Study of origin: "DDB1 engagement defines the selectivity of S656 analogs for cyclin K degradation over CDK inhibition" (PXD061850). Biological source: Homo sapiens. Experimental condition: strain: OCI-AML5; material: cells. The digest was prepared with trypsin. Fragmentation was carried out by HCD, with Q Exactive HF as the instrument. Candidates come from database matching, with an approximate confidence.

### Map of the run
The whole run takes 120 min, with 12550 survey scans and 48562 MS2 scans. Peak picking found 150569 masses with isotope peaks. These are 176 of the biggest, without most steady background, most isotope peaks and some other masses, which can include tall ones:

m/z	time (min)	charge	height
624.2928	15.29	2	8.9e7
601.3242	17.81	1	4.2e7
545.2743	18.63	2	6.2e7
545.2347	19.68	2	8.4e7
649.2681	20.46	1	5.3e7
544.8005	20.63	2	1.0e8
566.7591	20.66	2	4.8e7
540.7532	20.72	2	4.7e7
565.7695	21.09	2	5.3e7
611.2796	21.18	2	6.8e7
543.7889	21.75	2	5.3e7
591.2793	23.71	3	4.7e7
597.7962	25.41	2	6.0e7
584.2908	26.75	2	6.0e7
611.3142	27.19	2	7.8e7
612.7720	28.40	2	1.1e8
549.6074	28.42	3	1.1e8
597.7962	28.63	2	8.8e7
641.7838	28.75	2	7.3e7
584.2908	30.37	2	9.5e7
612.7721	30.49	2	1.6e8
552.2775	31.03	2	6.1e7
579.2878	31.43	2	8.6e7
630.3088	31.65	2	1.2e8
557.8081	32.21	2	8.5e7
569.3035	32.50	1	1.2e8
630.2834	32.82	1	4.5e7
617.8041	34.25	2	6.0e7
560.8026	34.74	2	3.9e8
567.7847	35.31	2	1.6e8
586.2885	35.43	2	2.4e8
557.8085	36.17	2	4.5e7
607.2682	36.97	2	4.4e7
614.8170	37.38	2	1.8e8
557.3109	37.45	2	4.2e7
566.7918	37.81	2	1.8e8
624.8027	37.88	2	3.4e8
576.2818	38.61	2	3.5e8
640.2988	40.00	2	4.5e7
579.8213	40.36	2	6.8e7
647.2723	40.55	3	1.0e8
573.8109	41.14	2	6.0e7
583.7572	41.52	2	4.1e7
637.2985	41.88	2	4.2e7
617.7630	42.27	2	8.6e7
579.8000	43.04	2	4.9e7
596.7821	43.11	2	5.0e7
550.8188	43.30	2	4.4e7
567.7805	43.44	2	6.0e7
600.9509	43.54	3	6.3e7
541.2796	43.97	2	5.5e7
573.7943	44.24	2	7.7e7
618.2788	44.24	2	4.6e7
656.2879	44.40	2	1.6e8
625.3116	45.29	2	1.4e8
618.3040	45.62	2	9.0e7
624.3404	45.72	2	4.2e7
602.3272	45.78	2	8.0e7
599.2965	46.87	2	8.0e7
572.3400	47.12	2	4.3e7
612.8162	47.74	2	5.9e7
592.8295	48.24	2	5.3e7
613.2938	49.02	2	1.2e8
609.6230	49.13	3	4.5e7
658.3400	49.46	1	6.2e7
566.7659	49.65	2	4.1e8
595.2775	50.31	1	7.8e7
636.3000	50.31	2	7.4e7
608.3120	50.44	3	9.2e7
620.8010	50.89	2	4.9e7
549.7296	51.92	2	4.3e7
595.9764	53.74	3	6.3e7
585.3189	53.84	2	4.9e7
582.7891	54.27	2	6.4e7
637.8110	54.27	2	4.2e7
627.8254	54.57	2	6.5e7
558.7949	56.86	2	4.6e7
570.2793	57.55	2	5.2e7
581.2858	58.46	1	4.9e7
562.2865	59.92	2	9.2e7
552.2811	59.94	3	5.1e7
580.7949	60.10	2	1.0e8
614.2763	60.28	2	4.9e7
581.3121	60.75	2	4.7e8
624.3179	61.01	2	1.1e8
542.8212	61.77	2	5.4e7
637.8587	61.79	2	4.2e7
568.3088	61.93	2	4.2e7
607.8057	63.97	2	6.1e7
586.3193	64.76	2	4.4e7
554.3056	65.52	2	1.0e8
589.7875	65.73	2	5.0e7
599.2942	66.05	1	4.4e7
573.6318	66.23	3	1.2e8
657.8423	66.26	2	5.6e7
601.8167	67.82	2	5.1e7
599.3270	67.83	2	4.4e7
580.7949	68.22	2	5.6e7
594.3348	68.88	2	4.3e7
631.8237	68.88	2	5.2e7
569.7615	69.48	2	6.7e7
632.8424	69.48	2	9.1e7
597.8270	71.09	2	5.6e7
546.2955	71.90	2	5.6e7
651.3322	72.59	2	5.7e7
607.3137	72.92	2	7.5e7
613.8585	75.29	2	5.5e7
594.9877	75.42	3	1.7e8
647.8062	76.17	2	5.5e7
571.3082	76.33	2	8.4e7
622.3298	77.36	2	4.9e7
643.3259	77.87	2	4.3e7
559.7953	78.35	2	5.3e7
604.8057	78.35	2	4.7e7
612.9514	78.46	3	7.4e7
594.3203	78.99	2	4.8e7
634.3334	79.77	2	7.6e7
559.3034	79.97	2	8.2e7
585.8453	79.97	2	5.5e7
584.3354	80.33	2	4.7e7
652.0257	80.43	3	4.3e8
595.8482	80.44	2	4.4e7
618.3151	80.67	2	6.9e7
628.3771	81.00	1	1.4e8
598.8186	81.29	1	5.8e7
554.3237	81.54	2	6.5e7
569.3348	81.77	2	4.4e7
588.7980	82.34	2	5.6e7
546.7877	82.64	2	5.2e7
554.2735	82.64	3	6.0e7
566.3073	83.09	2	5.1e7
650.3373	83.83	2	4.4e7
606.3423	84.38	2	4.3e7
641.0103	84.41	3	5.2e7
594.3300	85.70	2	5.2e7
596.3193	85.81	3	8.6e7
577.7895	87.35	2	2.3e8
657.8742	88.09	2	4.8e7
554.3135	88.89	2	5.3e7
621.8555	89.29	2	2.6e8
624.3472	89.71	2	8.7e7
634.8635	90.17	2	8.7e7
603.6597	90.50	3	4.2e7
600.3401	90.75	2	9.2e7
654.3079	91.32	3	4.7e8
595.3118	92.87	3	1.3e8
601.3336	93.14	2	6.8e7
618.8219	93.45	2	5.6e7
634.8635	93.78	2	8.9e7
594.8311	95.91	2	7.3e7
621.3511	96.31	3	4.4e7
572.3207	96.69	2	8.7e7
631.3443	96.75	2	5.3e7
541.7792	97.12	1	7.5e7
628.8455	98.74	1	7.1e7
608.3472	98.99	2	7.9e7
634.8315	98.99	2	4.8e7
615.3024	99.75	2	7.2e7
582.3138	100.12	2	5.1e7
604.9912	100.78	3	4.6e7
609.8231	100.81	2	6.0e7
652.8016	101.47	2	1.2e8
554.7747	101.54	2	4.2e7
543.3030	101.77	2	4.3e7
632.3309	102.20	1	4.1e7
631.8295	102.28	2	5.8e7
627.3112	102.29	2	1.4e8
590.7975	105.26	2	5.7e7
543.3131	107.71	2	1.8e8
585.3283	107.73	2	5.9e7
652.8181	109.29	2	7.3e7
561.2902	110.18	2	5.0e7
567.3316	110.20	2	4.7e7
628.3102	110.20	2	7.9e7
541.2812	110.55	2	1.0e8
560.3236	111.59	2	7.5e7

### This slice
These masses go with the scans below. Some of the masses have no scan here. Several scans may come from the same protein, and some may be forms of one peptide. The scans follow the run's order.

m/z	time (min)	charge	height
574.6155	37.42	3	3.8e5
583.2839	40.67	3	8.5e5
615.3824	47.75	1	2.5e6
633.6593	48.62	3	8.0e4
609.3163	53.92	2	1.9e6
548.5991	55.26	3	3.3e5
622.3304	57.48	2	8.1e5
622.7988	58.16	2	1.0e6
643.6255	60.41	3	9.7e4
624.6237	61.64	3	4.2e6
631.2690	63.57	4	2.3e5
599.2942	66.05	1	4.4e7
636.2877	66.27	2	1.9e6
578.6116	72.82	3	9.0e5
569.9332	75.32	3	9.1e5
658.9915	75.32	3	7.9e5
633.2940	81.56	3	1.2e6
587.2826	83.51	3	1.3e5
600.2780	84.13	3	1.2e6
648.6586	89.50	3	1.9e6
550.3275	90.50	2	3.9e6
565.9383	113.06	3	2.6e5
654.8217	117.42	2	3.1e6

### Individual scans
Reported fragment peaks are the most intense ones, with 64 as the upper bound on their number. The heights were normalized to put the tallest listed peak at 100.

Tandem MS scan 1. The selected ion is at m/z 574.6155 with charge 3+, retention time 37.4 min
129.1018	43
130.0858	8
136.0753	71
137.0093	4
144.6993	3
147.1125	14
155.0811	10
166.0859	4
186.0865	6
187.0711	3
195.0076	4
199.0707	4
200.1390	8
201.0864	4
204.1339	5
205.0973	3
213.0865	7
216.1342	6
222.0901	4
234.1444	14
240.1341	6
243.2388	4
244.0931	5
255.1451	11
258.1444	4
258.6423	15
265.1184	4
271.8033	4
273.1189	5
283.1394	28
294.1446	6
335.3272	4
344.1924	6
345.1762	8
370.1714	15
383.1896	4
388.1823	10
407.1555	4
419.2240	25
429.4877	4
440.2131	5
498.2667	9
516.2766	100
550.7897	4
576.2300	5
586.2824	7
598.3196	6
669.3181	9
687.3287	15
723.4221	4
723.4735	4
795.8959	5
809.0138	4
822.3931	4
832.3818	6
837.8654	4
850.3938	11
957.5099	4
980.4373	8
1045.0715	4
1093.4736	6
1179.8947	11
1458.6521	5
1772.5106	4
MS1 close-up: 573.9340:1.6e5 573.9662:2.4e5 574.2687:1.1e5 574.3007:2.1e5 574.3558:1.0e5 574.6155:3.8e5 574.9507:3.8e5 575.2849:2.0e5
Rank 1: KQAEETYENIPGQSK [0.99]
Fragment annotation: y1-H2O at 129.1018 | y1-NH3 at 130.0858 | immonium Y at 136.0753 | y1 at 147.1125 | internal PG at 155.0811 | internal GQ at 186.0865 | internal AE at 201.0864 | y2-H2O at 216.1342 | y2 at 234.1444 | b2-NH3 at 240.1341 | internal EN at 244.0931 | y5^2 at 258.6423 | internal TY at 265.1184 | internal GQS at 273.1189 | internal PGQ at 283.1394 | y3-H2O at 344.1924 | y3-NH3 at 345.1762 | internal PGQS at 370.1714 | internal YEN at 407.1555 | y4 at 419.2240 | b4-NH3 at 440.2131 | y5-H2O at 498.2667 | y5 at 516.2766 | b5 at 586.2824 | b6-H2O at 669.3181 | b6 at 687.3287 | a7 at 822.3931 | b7-H2O at 832.3818 | b7 at 850.3938 | b9 at 1093.4736

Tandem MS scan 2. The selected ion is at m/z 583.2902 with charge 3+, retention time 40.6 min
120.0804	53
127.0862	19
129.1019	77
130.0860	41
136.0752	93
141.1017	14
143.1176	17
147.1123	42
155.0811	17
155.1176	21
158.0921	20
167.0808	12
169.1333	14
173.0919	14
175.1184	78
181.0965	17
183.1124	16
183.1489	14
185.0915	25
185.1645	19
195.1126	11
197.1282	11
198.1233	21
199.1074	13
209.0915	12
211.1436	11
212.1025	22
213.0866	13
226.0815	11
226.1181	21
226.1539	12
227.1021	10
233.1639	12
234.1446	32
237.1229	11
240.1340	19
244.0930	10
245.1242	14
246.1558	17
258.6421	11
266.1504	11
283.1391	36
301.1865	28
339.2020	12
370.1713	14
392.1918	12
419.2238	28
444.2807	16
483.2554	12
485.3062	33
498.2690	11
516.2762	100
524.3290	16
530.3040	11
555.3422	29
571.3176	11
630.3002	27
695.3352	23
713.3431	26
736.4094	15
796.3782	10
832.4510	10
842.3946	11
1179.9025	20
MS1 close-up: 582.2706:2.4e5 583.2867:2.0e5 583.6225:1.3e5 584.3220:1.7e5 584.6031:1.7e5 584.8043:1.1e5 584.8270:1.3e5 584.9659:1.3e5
Against scan 1, this peptide measures about 26.02 Da heavier. Recurring here: that scan's y1, y2, y4, y5 and y5^2. Moved by the same mass: scan 1's b6 to 713.3431.
Rank 1: (+26)-KQAEETYENIPGQSK [0.85]
Fragment annotation: y1-H2O at 129.1019 | y1-NH3 at 130.0860 | immonium Y at 136.0752 | y1 at 147.1123 | b1 at 155.1176 | y3-NH3^2 at 173.0919 | y2 at 234.1446 | y5^2 at 258.6421 | b2-NH3 at 266.1504 | internal PGQ at 283.1391 | internal PGQS at 370.1713 | y4 at 419.2238 | b4 at 483.2554 | y5-H2O at 498.2690 | y5 at 516.2762 | b6-H2O at 695.3352 | b6 at 713.3431

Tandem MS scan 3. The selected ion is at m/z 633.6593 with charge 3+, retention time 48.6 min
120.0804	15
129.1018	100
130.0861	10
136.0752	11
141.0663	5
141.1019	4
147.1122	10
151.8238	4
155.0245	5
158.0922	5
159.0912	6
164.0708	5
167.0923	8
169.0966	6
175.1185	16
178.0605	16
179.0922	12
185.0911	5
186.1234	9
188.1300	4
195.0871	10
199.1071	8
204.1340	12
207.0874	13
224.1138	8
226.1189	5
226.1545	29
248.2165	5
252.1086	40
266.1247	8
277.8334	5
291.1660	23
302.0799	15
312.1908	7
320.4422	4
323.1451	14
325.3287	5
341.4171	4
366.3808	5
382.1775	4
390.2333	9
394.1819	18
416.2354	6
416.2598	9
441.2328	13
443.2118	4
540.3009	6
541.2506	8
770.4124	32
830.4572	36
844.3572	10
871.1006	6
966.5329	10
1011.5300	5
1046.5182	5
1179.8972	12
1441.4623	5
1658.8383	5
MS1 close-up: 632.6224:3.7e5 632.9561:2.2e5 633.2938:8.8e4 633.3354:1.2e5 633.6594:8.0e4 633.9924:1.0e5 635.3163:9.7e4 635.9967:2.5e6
Rank 1: (cam)-GHAAFTSDPKPTIEVSGK [0.50]; GH(cam)AAFTSDPKPTIEVSGK [0.20]
Same sequence; the site is what is uncertain.
Fragment annotation (first sequence): immonium F at 120.0804 | y1-H2O at 129.1018 | y1-NH3 at 130.0861 | y1 at 147.1122 | y2-H2O at 186.1234 | y2 at 204.1340 | a2 at 224.1138 | b2 at 252.1086 | y3 at 291.1660 | internal PTI at 312.1908 | b3 at 323.1451 | y4 at 390.2333 | b4 at 394.1819 | internal PTIE at 441.2328 | internal PTIEV at 540.3009 | b5 at 541.2506 | y8 at 830.4572 | b8 at 844.3572

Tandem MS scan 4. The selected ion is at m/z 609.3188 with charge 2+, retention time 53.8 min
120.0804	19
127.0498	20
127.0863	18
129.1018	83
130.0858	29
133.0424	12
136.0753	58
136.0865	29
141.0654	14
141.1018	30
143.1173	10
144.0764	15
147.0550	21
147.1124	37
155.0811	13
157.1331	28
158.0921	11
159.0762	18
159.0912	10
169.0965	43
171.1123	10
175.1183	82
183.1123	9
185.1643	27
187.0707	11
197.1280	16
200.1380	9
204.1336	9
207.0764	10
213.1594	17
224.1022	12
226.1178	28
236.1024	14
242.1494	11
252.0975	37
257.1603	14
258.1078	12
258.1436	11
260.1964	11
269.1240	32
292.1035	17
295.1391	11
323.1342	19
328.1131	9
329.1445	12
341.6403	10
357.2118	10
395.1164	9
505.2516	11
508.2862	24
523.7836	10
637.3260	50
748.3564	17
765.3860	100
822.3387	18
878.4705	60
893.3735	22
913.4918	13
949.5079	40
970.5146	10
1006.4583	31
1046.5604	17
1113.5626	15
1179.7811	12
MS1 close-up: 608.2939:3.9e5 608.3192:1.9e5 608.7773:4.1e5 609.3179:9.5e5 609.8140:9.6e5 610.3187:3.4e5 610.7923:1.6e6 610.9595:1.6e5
Rank 1: NGPALQEAYVR [0.99]
Fragment annotation: internal GP-CO at 127.0863 | immonium Y at 136.0753 | internal PA-CO at 141.1018 | a2 at 144.0764 | internal GP at 155.0811 | y1-NH3 at 158.0921 | internal PA at 169.0965 | y1 at 175.1183 | internal GPA at 226.1178 | internal LQ at 242.1494 | b3-NH3 at 252.0975 | y2-NH3 at 257.1603 | internal QE at 258.1078 | b3 at 269.1240 | b4-NH3 at 323.1342 | internal QEA at 329.1445 | y4 at 508.2862 | y9^2 at 523.7836 | y5 at 637.3260 | y6-NH3 at 748.3564 | y6 at 765.3860 | y7 at 878.4705 | y8 at 949.5079 | y9 at 1046.5604
Probably co-isolated: VILASDDGC(cam)IR/2 at m/z 609.81, with b2 at 213.1594 | y4 at 505.2516 | y7 at 822.3387 | y8 at 893.3735 | y9 at 1006.4583

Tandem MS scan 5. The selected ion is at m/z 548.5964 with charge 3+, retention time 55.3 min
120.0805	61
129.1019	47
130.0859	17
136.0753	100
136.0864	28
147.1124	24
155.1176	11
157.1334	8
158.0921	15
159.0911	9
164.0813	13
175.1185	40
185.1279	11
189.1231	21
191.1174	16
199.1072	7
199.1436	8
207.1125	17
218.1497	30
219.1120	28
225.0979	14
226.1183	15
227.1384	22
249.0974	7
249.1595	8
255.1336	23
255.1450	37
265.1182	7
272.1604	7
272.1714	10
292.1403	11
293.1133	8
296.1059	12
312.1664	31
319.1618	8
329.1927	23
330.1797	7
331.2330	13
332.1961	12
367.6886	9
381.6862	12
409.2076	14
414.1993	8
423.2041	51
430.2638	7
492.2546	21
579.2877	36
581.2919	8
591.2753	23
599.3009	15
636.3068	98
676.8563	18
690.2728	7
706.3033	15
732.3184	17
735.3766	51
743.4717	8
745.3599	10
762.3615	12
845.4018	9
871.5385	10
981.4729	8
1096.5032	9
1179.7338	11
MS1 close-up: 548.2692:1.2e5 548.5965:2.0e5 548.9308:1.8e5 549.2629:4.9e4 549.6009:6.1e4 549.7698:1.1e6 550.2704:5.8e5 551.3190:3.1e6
Rank 1: (+26)-IDKTDYM(ox)VGSYGPR [0.90]
Fragment annotation: immonium Y at 136.0753 | y1-NH3 at 158.0921 | y1 at 175.1185 | a2 at 227.1384 | b2 at 255.1336 | y2-NH3 at 255.1450 | y2 at 272.1714 | y3-NH3 at 312.1664 | y3 at 329.1927 | b6^2 at 381.6862 | y4 at 492.2546 | y5 at 579.2877 | b5-H2O at 581.2919 | b5 at 599.3009 | y6 at 636.3068 | y7 at 735.3766 | b6 at 762.3615 | b7-CH4SO at 845.4018 | y9-CH4SO at 981.4729 | y10-CH4SO at 1096.5032

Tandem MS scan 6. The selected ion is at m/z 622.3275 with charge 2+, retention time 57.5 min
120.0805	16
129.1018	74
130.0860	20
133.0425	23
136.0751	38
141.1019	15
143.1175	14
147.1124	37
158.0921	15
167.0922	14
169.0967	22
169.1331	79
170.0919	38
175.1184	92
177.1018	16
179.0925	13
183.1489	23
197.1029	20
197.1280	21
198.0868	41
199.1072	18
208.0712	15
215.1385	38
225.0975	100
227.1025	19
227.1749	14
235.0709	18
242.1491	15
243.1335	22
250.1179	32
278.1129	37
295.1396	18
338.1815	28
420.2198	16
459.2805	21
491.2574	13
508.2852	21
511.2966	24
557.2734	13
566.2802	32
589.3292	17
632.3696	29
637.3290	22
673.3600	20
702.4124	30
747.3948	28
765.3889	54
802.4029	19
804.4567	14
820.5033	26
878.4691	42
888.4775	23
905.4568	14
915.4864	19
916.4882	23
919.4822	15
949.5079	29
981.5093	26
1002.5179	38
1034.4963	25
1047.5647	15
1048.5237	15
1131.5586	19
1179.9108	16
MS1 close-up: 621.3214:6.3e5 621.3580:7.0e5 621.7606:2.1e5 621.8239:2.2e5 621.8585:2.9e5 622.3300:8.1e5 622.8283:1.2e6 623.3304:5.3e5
Compared with scan 4, the neutral mass is about 26.02 Da heavier. Recurring here: that scan's y1, y4, y5, y6, y7 and y8. Shifted by that mass: that scan's b3 to 295.1396.
Rank 1: (+26)-NGPALQEAYVR [0.75]
Fragment annotation: immonium Y at 136.0751 | y1-NH3 at 158.0921 | a2 at 170.0919 | y1 at 175.1184 | b2 at 198.0868 | b3-NH3 at 278.1129 | b3 at 295.1396 | y3-NH3 at 420.2198 | y4-NH3 at 491.2574 | y4 at 508.2852 | y5 at 637.3290 | y6 at 765.3889 | y7 at 878.4691 | y8 at 949.5079

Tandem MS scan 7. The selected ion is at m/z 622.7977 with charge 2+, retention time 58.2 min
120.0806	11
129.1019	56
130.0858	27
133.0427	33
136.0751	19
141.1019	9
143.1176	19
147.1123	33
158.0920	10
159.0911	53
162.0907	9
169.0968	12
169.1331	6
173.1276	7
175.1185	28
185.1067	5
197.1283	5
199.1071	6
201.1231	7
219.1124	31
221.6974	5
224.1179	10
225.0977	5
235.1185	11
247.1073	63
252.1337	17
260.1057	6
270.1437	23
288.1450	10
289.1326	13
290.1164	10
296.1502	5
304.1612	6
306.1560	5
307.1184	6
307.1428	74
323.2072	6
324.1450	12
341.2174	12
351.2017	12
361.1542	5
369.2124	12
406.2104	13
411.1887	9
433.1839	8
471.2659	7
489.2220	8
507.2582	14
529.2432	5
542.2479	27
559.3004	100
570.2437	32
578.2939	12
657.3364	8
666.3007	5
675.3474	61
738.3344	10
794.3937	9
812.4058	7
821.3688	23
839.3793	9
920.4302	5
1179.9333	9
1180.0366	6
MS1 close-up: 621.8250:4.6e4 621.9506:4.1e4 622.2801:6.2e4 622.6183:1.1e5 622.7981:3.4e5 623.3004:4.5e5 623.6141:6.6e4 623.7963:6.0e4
Rank 1: (+26)-YGWHPATVC(cam)K [0.90]
Fragment annotation: y1-H2O at 129.1019 | y1-NH3 at 130.0858 | immonium C(cam) at 133.0427 | immonium Y at 136.0751 | internal PA-CO at 141.1019 | y1 at 147.1123 | immonium W at 159.0911 | a1 at 162.0907 | internal PA at 169.0968 | internal TV-CO at 173.1276 | internal TV at 201.1231 | a2 at 219.1124 | internal HP at 235.1185 | b2 at 247.1073 | internal PAT-H2O at 252.1337 | internal VC(cam) at 260.1057 | internal PAT at 270.1437 | y2-H2O at 289.1326 | y2-NH3 at 290.1164 | internal WH-CO at 296.1502 | internal HPA at 306.1560 | y2 at 307.1428 | internal WH at 324.1450 | internal TVC(cam) at 361.1542 | internal PATV at 369.2124 | y3 at 406.2104 | b7-H2O^2 at 411.1887 | b3 at 433.1839 | y4 at 507.2582 | internal PATVC(cam) at 529.2432 | a4 at 542.2479 | b4 at 570.2437 | y5 at 578.2939 | y6-H2O at 657.3364 | y6 at 675.3474 | b6 at 738.3344 | y7-H2O at 794.3937 | y7 at 812.4058 | b7-H2O at 821.3688 | b7 at 839.3793 | b8-H2O at 920.4302

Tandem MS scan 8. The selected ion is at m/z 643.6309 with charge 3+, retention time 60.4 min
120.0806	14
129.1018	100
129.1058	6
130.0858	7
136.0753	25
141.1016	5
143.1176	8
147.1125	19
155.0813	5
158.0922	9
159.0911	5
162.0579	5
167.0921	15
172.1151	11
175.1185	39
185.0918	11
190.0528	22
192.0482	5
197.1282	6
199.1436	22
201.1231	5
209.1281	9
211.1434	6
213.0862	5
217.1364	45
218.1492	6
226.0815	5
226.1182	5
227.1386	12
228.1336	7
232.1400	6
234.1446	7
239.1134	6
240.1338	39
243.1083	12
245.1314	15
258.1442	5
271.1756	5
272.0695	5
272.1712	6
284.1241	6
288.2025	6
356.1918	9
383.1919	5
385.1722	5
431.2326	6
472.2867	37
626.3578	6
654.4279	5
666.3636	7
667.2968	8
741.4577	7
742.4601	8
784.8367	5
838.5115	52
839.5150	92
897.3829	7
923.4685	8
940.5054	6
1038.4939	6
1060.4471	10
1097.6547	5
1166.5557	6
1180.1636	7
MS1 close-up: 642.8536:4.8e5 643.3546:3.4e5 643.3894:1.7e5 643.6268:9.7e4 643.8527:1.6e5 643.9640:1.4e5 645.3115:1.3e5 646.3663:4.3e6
Rank 1: MLVQC(cam)MQDQEH(cam)PSIR [0.75]
Fragment annotation: y1-NH3 at 158.0922 | y1 at 175.1185 | a2 at 217.1364 | y4-NH3^2 at 228.1336 | b2 at 245.1314 | y2-NH3 at 271.1756 | y2 at 288.2025 | y4 at 472.2867 | y5 at 666.3636 | y12-NH3^2 at 784.8367 | y7 at 923.4685 | y8 at 1038.4939 | y9 at 1166.5557

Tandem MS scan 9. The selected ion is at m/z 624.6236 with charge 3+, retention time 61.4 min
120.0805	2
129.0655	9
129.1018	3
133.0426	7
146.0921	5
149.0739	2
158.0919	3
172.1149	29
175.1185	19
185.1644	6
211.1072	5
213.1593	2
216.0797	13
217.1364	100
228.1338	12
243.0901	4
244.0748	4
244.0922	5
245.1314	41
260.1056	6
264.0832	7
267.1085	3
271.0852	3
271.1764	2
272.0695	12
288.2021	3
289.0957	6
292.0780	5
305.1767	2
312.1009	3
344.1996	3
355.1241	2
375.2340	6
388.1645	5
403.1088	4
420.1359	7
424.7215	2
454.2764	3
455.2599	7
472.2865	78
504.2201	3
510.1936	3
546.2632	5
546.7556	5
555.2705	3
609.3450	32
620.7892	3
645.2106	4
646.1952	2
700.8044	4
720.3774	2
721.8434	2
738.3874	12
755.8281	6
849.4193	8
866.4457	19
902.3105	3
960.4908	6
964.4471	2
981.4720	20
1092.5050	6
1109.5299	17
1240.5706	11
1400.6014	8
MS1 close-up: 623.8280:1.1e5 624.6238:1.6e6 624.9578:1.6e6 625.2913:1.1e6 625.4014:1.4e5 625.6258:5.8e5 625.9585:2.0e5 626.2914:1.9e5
Rank 1: MLVQC(cam)MQDQEHPSIR [0.99]
Fragment annotation: immonium C(cam) at 133.0426 | y1-NH3 at 158.0919 | y1 at 175.1185 | internal LV-CO at 185.1644 | internal LV at 213.1593 | a2 at 217.1364 | y4-NH3^2 at 228.1338 | internal QD at 244.0922 | b2 at 245.1314 | internal MQ at 260.1056 | internal C(cam)M-CO at 264.0832 | internal EH at 267.1085 | y2-NH3 at 271.1764 | y2 at 288.2021 | internal QC(cam) at 289.0957 | internal C(cam)M at 292.0780 | y5^2 at 305.1767 | b3 at 344.1996 | y3 at 375.2340 | internal VQC(cam) at 388.1645 | internal QC(cam)M at 420.1359 | y7-H2O^2 at 424.7215 | y4-H2O at 454.2764 | y4-NH3 at 455.2599 | y4 at 472.2865 | internal DQEH at 510.1936 | y9-H2O^2 at 546.2632 | y9-NH3^2 at 546.7556 | y9^2 at 555.2705 | y5 at 609.3450 | y10^2 at 620.7892 | y6-H2O at 720.3774 | y6 at 738.3874 | y12-H2O^2 at 755.8281 | y7-NH3 at 849.4193 | y7 at 866.4457 | y8-NH3 at 964.4471 | y8 at 981.4720 | y9-NH3 at 1092.5050 | y9 at 1109.5299 | y10 at 1240.5706

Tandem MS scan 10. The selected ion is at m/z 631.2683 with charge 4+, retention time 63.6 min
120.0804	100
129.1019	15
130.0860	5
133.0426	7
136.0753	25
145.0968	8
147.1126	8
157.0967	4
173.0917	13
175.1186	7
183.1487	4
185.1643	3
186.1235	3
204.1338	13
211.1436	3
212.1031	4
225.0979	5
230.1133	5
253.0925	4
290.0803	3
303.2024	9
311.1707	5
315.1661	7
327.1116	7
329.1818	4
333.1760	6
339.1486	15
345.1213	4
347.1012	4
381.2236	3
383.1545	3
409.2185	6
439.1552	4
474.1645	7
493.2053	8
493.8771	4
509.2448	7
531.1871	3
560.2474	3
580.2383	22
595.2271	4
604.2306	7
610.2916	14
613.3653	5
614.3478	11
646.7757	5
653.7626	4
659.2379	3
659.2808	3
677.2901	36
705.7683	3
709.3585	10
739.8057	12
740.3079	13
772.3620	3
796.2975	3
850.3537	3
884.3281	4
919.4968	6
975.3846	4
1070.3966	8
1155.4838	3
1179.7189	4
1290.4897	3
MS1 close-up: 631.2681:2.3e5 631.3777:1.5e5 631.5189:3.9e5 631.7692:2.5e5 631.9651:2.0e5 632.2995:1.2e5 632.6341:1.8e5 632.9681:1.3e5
Rank 1: TAVHSEFMHDHADYGFPSC(cam)EGK [0.99]
Fragment annotation: immonium F at 120.0804 | y1-H2O at 129.1019 | y1-NH3 at 130.0860 | immonium C(cam) at 133.0426 | immonium Y at 136.0753 | a2 at 145.0968 | y1 at 147.1126 | b2 at 173.0917 | y2-H2O at 186.1235 | y2 at 204.1338 | internal HS at 225.0979 | internal HD at 253.0925 | internal C(cam)E at 290.0803 | y3-H2O at 315.1661 | internal PSC(cam)-H2O at 327.1116 | y3 at 333.1760 | y6^2 at 339.1486 | internal PSC(cam) at 345.1213 | internal C(cam)EG at 347.1012 | a4 at 381.2236 | b4 at 409.2185 | internal DHAD at 439.1552 | internal PSC(cam)E at 474.1645 | y4 at 493.2053 | internal PSC(cam)EG at 531.1871 | y5 at 580.2383 | b11^2 at 646.7757 | y6-H2O at 659.2808 | y6 at 677.2901 | b13^2 at 739.8057 | b13^2 isotope at 740.3079 | b7 at 772.3620 | b10 at 1155.4838

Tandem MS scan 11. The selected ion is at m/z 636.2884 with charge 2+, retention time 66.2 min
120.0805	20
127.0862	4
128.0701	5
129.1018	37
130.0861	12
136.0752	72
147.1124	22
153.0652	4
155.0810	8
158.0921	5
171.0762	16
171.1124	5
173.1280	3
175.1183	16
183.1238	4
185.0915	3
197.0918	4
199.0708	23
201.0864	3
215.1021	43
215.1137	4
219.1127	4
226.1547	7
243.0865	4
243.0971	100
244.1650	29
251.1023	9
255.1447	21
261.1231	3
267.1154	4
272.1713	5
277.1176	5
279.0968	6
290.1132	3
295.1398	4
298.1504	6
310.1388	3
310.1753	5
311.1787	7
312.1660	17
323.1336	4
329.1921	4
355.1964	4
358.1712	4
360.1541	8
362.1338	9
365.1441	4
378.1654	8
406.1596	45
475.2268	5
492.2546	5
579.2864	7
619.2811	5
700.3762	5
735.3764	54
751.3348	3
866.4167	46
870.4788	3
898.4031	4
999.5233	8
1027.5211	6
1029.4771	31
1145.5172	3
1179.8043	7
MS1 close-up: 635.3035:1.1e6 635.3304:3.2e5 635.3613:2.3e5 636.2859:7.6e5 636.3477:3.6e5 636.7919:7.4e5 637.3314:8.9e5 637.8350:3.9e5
Relative to scan 5, the neutral mass is about 372.21 Da lighter. Shared peaks include that scan's y1, y2, y3, y4, y5 and y7.
Rank 1: (+26)-TDYMVGSYGPR [0.90]
Fragment annotation: internal GP-CO at 127.0862 | b1 at 128.0701 | immonium Y at 136.0752 | internal GP at 155.0810 | y1-NH3 at 158.0921 | y1 at 175.1183 | a2 at 215.1021 | b2 at 243.0971 | internal SY at 251.1023 | y2-NH3 at 255.1447 | y2 at 272.1713 | internal DY at 279.0968 | y3-H2O at 311.1787 | y3-NH3 at 312.1660 | y3 at 329.1921 | internal GSYG at 365.1441 | a3 at 378.1654 | b3 at 406.1596 | y4-NH3 at 475.2268 | y4 at 492.2546 | y5 at 579.2864 | y6-NH3 at 619.2811 | y7 at 735.3764 | y8 at 866.4167 | y9 at 1029.4771

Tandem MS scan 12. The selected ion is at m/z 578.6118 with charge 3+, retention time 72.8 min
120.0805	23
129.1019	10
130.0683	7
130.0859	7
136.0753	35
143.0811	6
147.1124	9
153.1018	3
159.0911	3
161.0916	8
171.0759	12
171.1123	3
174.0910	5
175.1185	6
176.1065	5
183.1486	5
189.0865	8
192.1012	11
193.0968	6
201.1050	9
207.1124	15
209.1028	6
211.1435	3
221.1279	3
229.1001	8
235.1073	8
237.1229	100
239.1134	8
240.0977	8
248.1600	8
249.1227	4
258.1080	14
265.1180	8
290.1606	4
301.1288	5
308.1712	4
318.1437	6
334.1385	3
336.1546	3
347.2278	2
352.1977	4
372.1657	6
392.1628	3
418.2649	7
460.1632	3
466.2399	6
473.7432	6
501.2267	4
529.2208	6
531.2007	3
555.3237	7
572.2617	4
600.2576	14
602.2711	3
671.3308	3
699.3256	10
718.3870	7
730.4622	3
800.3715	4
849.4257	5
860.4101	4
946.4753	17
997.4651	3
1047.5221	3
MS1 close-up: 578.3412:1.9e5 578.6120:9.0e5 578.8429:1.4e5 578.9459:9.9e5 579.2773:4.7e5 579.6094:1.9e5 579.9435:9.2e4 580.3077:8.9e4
Rank 1: TYSTSFTPMYHAVTK [0.99]
Fragment annotation: immonium F at 120.0805 | y1-H2O at 129.1019 | y1-NH3 at 130.0859 | immonium Y at 136.0753 | y1 at 147.1124 | internal ST-CO at 161.0916 | internal ST-H2O at 171.0759 | internal AV at 171.1123 | internal ST at 189.0865 | internal PM-CO at 201.1050 | internal SF-CO at 207.1124 | internal HA at 209.1028 | internal FT-CO at 221.1279 | internal PM at 229.1001 | internal SF at 235.1073 | a2 at 237.1229 | y2 at 248.1600 | internal FT at 249.1227 | b2 at 265.1180 | internal YH at 301.1288 | internal HAV at 308.1712 | internal TSF-H2O at 318.1437 | b3-H2O at 334.1385 | internal TSF at 336.1546 | y3 at 347.2278 | internal YHA at 372.1657 | internal PMY at 392.1628 | y4 at 418.2649 | y8^2 at 473.7432 | internal PMYH at 529.2208 | y5 at 555.3237 | internal PMYHA at 600.2576 | internal PMYHAV at 699.3256 | y6 at 718.3870 | y7 at 849.4257 | y8 at 946.4753 | y9 at 1047.5221

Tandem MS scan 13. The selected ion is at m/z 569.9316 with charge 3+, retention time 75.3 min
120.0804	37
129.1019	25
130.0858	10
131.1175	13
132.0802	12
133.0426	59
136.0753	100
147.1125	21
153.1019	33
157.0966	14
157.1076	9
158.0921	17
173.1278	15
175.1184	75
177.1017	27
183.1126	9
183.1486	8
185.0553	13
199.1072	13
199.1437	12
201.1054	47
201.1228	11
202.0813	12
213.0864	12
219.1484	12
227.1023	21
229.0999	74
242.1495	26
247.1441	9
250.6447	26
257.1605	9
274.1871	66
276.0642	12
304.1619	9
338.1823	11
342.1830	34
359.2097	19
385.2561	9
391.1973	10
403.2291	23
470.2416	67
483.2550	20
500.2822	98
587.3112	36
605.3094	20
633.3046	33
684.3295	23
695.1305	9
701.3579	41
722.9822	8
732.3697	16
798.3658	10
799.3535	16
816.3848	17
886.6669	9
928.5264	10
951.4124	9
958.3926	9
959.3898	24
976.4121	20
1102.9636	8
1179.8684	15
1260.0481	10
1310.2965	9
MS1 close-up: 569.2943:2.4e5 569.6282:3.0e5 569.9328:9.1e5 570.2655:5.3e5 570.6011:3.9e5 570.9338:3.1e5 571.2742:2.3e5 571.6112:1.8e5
Rank 1: PMLQYVC(cam)DNSPEVR [0.99]
Fragment annotation: immonium C(cam) at 133.0426 | immonium Y at 136.0753 | y1-H2O at 157.1076 | y1-NH3 at 158.0921 | y1 at 175.1184 | internal PE-CO at 199.1072 | a2 at 201.1054 | internal NS at 202.0813 | internal PE at 227.1023 | b2 at 229.0999 | internal LQ at 242.1495 | y4^2 at 250.6447 | y2-NH3 at 257.1605 | y2 at 274.1871 | internal C(cam)D at 276.0642 | b3 at 342.1830 | internal QYV at 391.1973 | y3 at 403.2291 | b4 at 470.2416 | y4-NH3 at 483.2550 | y4 at 500.2822 | y5 at 587.3112 | a5 at 605.3094 | b5 at 633.3046 | y6-NH3 at 684.3295 | y6 at 701.3579 | b6 at 732.3697 | y7-H2O at 798.3658 | y7-NH3 at 799.3535 | y7 at 816.3848 | y8-H2O at 958.3926 | y8-NH3 at 959.3898 | y8 at 976.4121

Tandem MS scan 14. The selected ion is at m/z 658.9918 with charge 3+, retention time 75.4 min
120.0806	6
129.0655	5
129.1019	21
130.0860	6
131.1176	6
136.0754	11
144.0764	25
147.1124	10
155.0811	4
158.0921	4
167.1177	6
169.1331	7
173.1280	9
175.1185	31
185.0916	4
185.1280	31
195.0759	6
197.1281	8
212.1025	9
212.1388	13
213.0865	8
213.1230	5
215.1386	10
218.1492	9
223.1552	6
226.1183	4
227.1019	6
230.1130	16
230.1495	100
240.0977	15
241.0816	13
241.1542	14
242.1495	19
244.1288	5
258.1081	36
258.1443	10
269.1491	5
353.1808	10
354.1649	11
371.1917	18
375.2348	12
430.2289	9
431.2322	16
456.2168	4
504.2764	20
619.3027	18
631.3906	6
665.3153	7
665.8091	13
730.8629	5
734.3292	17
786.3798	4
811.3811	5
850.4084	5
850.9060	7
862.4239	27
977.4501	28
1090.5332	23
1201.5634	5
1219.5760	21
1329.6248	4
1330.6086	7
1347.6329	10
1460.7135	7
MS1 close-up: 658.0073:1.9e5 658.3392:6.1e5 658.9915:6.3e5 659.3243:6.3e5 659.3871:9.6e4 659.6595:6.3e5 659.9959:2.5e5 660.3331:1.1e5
Rank 1: (cam)-SIQEIQELDKDDESLR [0.70]
Fragment annotation: y1-NH3 at 158.0921 | y1 at 175.1185 | internal QE-CO at 230.1130 | a2 at 230.1495 | internal QE-H2O at 240.0977 | internal IQ at 242.1495 | y4-NH3^2 at 244.1288 | internal QE at 258.1081 | b2 at 258.1443 | internal IQE-H2O at 353.1808 | internal IQE at 371.1917 | y3 at 375.2348 | y4 at 504.2764 | y5 at 619.3027 | y11-H2O^2 at 665.3153 | y11-NH3^2 at 665.8091 | y12^2 at 730.8629 | y6 at 734.3292 | y13-H2O^2 at 786.3798 | y14-H2O^2 at 850.4084 | y14-NH3^2 at 850.9060 | y7 at 862.4239 | y8 at 977.4501 | y9 at 1090.5332 | y10-H2O at 1201.5634 | y10 at 1219.5760 | y11-H2O at 1329.6248 | y11-NH3 at 1330.6086 | y11 at 1347.6329 | y12 at 1460.7135

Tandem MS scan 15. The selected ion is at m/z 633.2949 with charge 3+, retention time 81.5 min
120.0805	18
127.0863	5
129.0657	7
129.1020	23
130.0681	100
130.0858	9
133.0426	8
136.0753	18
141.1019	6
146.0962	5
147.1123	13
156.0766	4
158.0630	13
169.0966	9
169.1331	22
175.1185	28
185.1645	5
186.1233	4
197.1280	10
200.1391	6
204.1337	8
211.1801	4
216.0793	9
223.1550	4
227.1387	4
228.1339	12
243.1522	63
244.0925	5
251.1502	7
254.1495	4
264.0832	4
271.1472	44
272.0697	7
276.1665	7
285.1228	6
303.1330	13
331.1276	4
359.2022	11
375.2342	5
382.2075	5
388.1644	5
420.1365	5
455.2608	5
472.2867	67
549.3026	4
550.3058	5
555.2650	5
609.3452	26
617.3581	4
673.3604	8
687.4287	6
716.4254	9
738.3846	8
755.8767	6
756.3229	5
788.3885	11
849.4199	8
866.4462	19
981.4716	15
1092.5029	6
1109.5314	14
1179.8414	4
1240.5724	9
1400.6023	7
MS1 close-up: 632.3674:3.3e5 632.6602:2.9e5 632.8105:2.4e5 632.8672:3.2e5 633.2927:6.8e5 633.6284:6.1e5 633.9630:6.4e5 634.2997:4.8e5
Against scan 9, the neutral mass is about 26.01 Da heavier. Shared peaks include scan 9's y4, y5, y6, y7, y8, y9, y9^2 and y10. Shifted by that mass: scan 9's b2 to 271.1472.
Rank 1: (+26)-MLVQC(cam)MQDQEHPSIR [0.90]
Fragment annotation: a1 at 130.0681 | immonium C(cam) at 133.0426 | b1 at 158.0630 | y1 at 175.1185 | y4-NH3^2 at 228.1339 | a2 at 243.1522 | internal QD at 244.0925 | b2 at 271.1472 | y3 at 375.2342 | internal VQC(cam) at 388.1644 | internal QC(cam)M at 420.1365 | y4-NH3 at 455.2608 | y4 at 472.2867 | y9^2 at 555.2650 | y5 at 609.3452 | y6 at 738.3846 | y12-NH3^2 at 756.3229 | y7-NH3 at 849.4199 | y7 at 866.4462 | y8 at 981.4716 | y9-NH3 at 1092.5029 | y9 at 1109.5314 | y10 at 1240.5724 | y11 at 1400.6023

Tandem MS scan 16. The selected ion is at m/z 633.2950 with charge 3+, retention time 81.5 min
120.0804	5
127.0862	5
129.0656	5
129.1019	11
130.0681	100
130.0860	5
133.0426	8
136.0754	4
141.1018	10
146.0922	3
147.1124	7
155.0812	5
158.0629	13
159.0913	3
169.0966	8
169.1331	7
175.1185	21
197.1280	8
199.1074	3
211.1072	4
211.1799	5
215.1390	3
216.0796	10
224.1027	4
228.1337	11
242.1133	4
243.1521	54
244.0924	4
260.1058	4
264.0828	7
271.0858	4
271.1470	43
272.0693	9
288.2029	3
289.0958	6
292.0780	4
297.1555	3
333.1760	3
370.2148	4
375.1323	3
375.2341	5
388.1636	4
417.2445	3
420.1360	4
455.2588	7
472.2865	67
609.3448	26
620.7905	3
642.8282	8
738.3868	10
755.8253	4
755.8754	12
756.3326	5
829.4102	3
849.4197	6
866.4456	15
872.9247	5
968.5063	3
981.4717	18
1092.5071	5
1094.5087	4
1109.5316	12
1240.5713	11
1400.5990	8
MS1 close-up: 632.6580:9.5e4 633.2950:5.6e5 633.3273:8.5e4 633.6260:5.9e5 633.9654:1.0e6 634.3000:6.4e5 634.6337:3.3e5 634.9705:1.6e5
The same precursor as scan 15 and at about the same time. The peaks in common include that scan's y4, y5, y6, y7, y8, y9, y10 and y11.
Rank 1: (+26)-MLVQC(cam)MQDQEHPSIR [0.90]
Fragment annotation: a1 at 130.0681 | immonium C(cam) at 133.0426 | b1 at 158.0629 | y1 at 175.1185 | y4-NH3^2 at 228.1337 | a2 at 243.1521 | internal QD at 244.0924 | internal MQ at 260.1058 | internal C(cam)M-CO at 264.0828 | b2 at 271.1470 | y2 at 288.2029 | internal QC(cam) at 289.0958 | internal C(cam)M at 292.0780 | b3 at 370.2148 | internal MQD at 375.1323 | y3 at 375.2341 | internal VQC(cam) at 388.1636 | internal QC(cam)M at 420.1360 | y4-NH3 at 455.2588 | y4 at 472.2865 | y5 at 609.3448 | y10^2 at 620.7905 | y6 at 738.3868 | y12-H2O^2 at 755.8253 | y12-H2O^2 isotope at 756.3326 | y7-NH3 at 849.4197 | y7 at 866.4456 | y8 at 981.4717 | y9-NH3 at 1092.5071 | y9 at 1109.5316 | y10 at 1240.5713 | y11 at 1400.5990

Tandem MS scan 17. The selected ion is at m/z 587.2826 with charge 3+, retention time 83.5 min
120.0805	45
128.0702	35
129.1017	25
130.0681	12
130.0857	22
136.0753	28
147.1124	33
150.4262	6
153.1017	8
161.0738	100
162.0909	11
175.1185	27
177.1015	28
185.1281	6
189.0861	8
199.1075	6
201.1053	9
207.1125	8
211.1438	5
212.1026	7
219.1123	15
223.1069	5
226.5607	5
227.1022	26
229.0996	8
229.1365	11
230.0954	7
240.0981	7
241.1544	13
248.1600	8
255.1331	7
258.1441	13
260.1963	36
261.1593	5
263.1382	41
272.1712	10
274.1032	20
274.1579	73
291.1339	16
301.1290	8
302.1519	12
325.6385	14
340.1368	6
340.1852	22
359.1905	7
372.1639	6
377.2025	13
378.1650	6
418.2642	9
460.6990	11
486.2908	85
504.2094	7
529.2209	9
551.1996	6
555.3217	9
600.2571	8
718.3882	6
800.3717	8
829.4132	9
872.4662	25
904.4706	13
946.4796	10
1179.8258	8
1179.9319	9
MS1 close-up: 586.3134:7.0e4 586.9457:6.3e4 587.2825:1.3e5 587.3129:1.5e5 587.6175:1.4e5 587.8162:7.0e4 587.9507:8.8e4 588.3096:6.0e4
Relative to scan 12, this peptide measures about 26.01 Da heavier. Recurring here: that scan's y1, y2, y4, y5, y6 and y8. Moved by the same mass: scan 12's b2 to 291.1339.
Rank 1: (+26)-TYSTSFTPMYHAVTK [0.85]
Fragment annotation: immonium F at 120.0805 | b1 at 128.0702 | y1-H2O at 129.1017 | y1-NH3 at 130.0857 | immonium Y at 136.0753 | y1 at 147.1124 | y2 at 248.1600 | a2 at 263.1382 | b2 at 291.1339 | internal YHA at 372.1639 | b3 at 378.1650 | y4 at 418.2642 | internal PMYH at 529.2209 | y5 at 555.3217 | internal PMYHA at 600.2571 | y6 at 718.3882 | y8 at 946.4796

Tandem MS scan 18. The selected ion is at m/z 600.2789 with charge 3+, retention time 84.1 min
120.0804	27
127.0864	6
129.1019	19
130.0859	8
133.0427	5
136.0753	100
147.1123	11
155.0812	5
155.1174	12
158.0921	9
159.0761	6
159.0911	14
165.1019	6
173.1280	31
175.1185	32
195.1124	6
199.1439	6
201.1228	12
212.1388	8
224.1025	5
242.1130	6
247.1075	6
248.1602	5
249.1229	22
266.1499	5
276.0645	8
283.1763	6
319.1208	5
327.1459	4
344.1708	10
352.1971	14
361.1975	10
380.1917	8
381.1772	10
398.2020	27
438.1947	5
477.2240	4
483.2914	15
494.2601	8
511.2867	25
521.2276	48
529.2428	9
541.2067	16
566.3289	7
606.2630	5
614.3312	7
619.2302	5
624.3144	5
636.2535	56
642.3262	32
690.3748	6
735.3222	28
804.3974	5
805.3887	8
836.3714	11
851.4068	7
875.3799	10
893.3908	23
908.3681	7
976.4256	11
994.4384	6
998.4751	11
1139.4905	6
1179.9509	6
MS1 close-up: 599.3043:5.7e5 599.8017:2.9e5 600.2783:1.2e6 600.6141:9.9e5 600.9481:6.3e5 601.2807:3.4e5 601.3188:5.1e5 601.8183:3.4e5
Rank 1: (+26)-KGADIMYTGTVDC(cam)WR [0.90]
Fragment annotation: immonium C(cam) at 133.0427 | immonium Y at 136.0753 | b1 at 155.1174 | y1-NH3 at 158.0921 | internal TG at 159.0761 | immonium W at 159.0911 | internal TV-CO at 173.1280 | y1 at 175.1185 | b2-NH3 at 195.1124 | internal TV at 201.1228 | b2 at 212.1388 | b3-NH3 at 266.1499 | internal DC(cam) at 276.0645 | b3 at 283.1763 | y2-NH3 at 344.1708 | y2 at 361.1975 | b4-H2O at 380.1917 | b4-NH3 at 381.1772 | b4 at 398.2020 | y7-H2O^2 at 438.1947 | a5 at 483.2914 | b5-NH3 at 494.2601 | b5 at 511.2867 | y3 at 521.2276 | a6 at 614.3312 | y4-NH3 at 619.2302 | b6-H2O at 624.3144 | y4 at 636.2535 | b6 at 642.3262 | y5 at 735.3222 | b7 at 805.3887 | y6 at 836.3714 | y7-H2O at 875.3799 | y7 at 893.3908 | y8-H2O at 976.4256 | y8 at 994.4384 | y9-H2O at 1139.4905

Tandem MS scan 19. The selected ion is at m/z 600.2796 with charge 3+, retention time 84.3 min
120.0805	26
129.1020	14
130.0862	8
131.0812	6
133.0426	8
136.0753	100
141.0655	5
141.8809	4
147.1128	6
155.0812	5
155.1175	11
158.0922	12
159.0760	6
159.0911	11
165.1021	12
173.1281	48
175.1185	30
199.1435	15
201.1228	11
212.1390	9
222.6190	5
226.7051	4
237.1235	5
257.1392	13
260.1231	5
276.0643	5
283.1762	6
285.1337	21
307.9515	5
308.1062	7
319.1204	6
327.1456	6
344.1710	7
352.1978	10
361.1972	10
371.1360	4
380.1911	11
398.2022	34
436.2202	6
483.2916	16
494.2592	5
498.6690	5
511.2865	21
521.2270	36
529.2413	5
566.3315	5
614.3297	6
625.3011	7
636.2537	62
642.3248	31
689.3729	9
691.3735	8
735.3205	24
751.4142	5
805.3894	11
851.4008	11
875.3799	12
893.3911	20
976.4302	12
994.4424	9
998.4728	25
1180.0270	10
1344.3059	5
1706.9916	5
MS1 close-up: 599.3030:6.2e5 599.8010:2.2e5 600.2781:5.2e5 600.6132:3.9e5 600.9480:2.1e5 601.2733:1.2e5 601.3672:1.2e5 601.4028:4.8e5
Same precursor as scan 18 and at about the same time. The peaks in common include scan 18's b7, y1, y2, y3, y4, y5, y7 and y8.
Rank 1: (+26)-KGADIMYTGTVDC(cam)WR [0.85]
Fragment annotation: internal TG-CO at 131.0812 | immonium C(cam) at 133.0426 | immonium Y at 136.0753 | internal TG-H2O at 141.0655 | b1 at 155.1175 | y1-NH3 at 158.0922 | internal TG at 159.0760 | immonium W at 159.0911 | internal TV-CO at 173.1281 | y1 at 175.1185 | internal TV at 201.1228 | b2 at 212.1390 | internal TGT at 260.1231 | internal DC(cam) at 276.0643 | b3 at 283.1762 | y2-NH3 at 344.1710 | y2 at 361.1972 | b4-H2O at 380.1911 | b4 at 398.2022 | a5 at 483.2916 | b5-NH3 at 494.2592 | b5 at 511.2865 | y3 at 521.2270 | a6 at 614.3297 | b6-NH3 at 625.3011 | y4 at 636.2537 | b6 at 642.3248 | y5 at 735.3205 | b7 at 805.3894 | y7-H2O at 875.3799 | y7 at 893.3911 | y8-H2O at 976.4302 | y8 at 994.4424

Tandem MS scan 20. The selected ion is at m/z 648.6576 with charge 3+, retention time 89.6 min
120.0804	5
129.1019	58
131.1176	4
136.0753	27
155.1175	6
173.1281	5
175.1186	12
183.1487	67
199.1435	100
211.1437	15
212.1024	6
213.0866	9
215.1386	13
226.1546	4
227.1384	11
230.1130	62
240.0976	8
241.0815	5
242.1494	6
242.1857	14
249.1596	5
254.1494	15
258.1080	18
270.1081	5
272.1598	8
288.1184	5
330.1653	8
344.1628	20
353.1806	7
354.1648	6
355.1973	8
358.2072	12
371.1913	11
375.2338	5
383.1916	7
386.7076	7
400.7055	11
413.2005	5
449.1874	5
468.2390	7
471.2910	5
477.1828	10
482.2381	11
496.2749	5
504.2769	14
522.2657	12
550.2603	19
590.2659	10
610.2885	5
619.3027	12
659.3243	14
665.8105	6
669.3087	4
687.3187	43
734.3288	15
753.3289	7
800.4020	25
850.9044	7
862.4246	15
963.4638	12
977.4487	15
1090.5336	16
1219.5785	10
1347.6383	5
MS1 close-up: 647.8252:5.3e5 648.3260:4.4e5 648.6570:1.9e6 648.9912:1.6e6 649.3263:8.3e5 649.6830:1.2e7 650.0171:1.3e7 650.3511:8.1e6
Rank 1: (+26)-SIQEIQELDKDDESLR [0.85]
Fragment annotation: y1 at 175.1186 | a2 at 199.1435 | b2 at 227.1384 | internal ESL at 330.1653 | internal IQE-H2O at 353.1806 | b3 at 355.1973 | y3-NH3 at 358.2072 | internal IQE at 371.1913 | y3 at 375.2338 | y4 at 504.2769 | y10^2 at 610.2885 | y5 at 619.3027 | y11-NH3^2 at 665.8105 | y6 at 734.3288 | y14-NH3^2 at 850.9044 | y7 at 862.4246 | y8 at 977.4487 | y9 at 1090.5336 | y10 at 1219.5785 | y11 at 1347.6383

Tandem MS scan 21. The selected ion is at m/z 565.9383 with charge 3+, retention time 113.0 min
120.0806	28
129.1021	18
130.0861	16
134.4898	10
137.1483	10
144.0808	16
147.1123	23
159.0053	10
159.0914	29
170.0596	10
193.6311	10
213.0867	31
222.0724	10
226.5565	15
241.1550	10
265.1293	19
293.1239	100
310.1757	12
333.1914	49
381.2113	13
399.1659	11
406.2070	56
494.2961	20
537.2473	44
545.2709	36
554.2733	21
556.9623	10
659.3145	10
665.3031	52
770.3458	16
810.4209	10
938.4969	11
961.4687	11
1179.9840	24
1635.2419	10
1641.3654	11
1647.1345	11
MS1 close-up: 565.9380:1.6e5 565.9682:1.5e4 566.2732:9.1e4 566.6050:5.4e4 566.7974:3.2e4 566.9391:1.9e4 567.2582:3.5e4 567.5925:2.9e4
Rank 1: (+26)-EHIMQMLQNPDWK [0.90]
Fragment annotation: y1-H2O at 129.1021 | y1-NH3 at 130.0861 | y1 at 147.1123 | immonium W at 159.0914 | internal PD at 213.0867 | a2 at 265.1293 | b2 at 293.1239 | y2 at 333.1914 | internal PDW at 399.1659 | b3 at 406.2070 | b4 at 537.2473 | y4 at 545.2709 | y5 at 659.3145 | b5 at 665.3031 | y6-NH3 at 770.3458

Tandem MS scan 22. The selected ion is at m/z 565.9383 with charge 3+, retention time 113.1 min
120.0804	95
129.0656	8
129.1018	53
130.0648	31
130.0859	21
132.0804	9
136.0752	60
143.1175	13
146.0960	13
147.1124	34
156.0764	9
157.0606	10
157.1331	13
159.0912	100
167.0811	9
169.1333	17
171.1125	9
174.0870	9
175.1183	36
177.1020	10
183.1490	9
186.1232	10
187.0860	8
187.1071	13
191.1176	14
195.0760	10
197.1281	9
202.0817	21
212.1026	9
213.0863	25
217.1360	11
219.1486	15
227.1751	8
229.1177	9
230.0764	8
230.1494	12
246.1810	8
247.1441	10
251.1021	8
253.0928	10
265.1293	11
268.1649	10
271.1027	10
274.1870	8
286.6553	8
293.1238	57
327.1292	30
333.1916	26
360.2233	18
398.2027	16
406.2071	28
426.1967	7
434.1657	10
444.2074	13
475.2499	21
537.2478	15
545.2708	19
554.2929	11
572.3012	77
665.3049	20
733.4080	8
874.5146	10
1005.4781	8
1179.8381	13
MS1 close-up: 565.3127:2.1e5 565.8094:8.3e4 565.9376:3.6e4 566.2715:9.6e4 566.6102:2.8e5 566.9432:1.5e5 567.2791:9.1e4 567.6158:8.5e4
Same precursor as scan 21 and at about the same time. Shared peaks include that scan's b2, b3, b4, b5, y1, y2 and y4.
Rank 1: (+26)-EHIMQMLQNPDWK [0.90]
Fragment annotation: y1-H2O at 129.1018 | y1-NH3 at 130.0859 | y1 at 147.1124 | immonium W at 159.0912 | a2 at 265.1293 | b2 at 293.1238 | internal NPD at 327.1292 | y2 at 333.1916 | b3 at 406.2071 | b4 at 537.2478 | y4 at 545.2708 | b5 at 665.3049

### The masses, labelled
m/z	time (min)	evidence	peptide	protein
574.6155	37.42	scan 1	KQAEETYENIPGQSK	IPO5
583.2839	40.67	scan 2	(+26)-KQAEETYENIPGQSK	IPO5
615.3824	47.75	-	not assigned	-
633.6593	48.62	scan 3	(cam)-GHAAFTSDPKPTIEVSGK (uncertain)	GSR, if the peptide is right
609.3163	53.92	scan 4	NGPALQEAYVR	DBNL
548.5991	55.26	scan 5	(+26)-IDKTDYM(ox)VGSYGPR	ARHGDIA
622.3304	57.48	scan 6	(+26)-NGPALQEAYVR (uncertain)	DBNL, if the peptide is right
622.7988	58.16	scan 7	(+26)-YGWHPATVC(cam)K	SMAD3 (or a close relative)
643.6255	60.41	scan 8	MLVQC(cam)MQDQEH(cam)PSIR (uncertain)	IPO5, if the peptide is right
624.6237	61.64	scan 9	MLVQC(cam)MQDQEHPSIR	IPO5
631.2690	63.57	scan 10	TAVHSEFMHDHADYGFPSC(cam)EGK	GSR
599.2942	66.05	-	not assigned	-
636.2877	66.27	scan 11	(+26)-TDYMVGSYGPR	ARHGDIA
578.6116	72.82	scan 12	TYSTSFTPMYHAVTK	GSR
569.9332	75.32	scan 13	PMLQYVC(cam)DNSPEVR	IPO5
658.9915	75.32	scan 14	(cam)-SIQEIQELDKDDESLR (uncertain)	ARHGDIA, if the peptide is right
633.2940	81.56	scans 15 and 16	(+26)-MLVQC(cam)MQDQEHPSIR	IPO5
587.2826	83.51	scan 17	(+26)-TYSTSFTPMYHAVTK	GSR
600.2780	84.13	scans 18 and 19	(+26)-KGADIMYTGTVDC(cam)WR	SLC25A6 (or a close relative)
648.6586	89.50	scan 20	(+26)-SIQEIQELDKDDESLR	ARHGDIA
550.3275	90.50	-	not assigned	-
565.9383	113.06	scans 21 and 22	(+26)-EHIMQMLQNPDWK	IPO5
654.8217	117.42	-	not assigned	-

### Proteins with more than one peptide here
- Scans 1, 2, 9, 13, 15, 16, 21 and 22: 4 peptides of Importin-5 (IPO5, O00410). These scans cover residues 27-41, 176-190, 361-373 and 909-922 of its 1097 residues. Scan 8 may belong here too.
- Scans 5, 11 and 20: 3 peptides of Rho GDP-dissociation inhibitor 1 (ARHGDIA, P52565). These scans cover residues 34-49 and 139-152 of its 204 residues. Scan 14 may belong here too.
- Scans 10, 12 and 17: 2 peptides of Glutathione reductase, mitochondrial (GSR, P00390). These scans cover residues 116-137 and 442-456 of its 522 residues. Scan 3 may belong here too.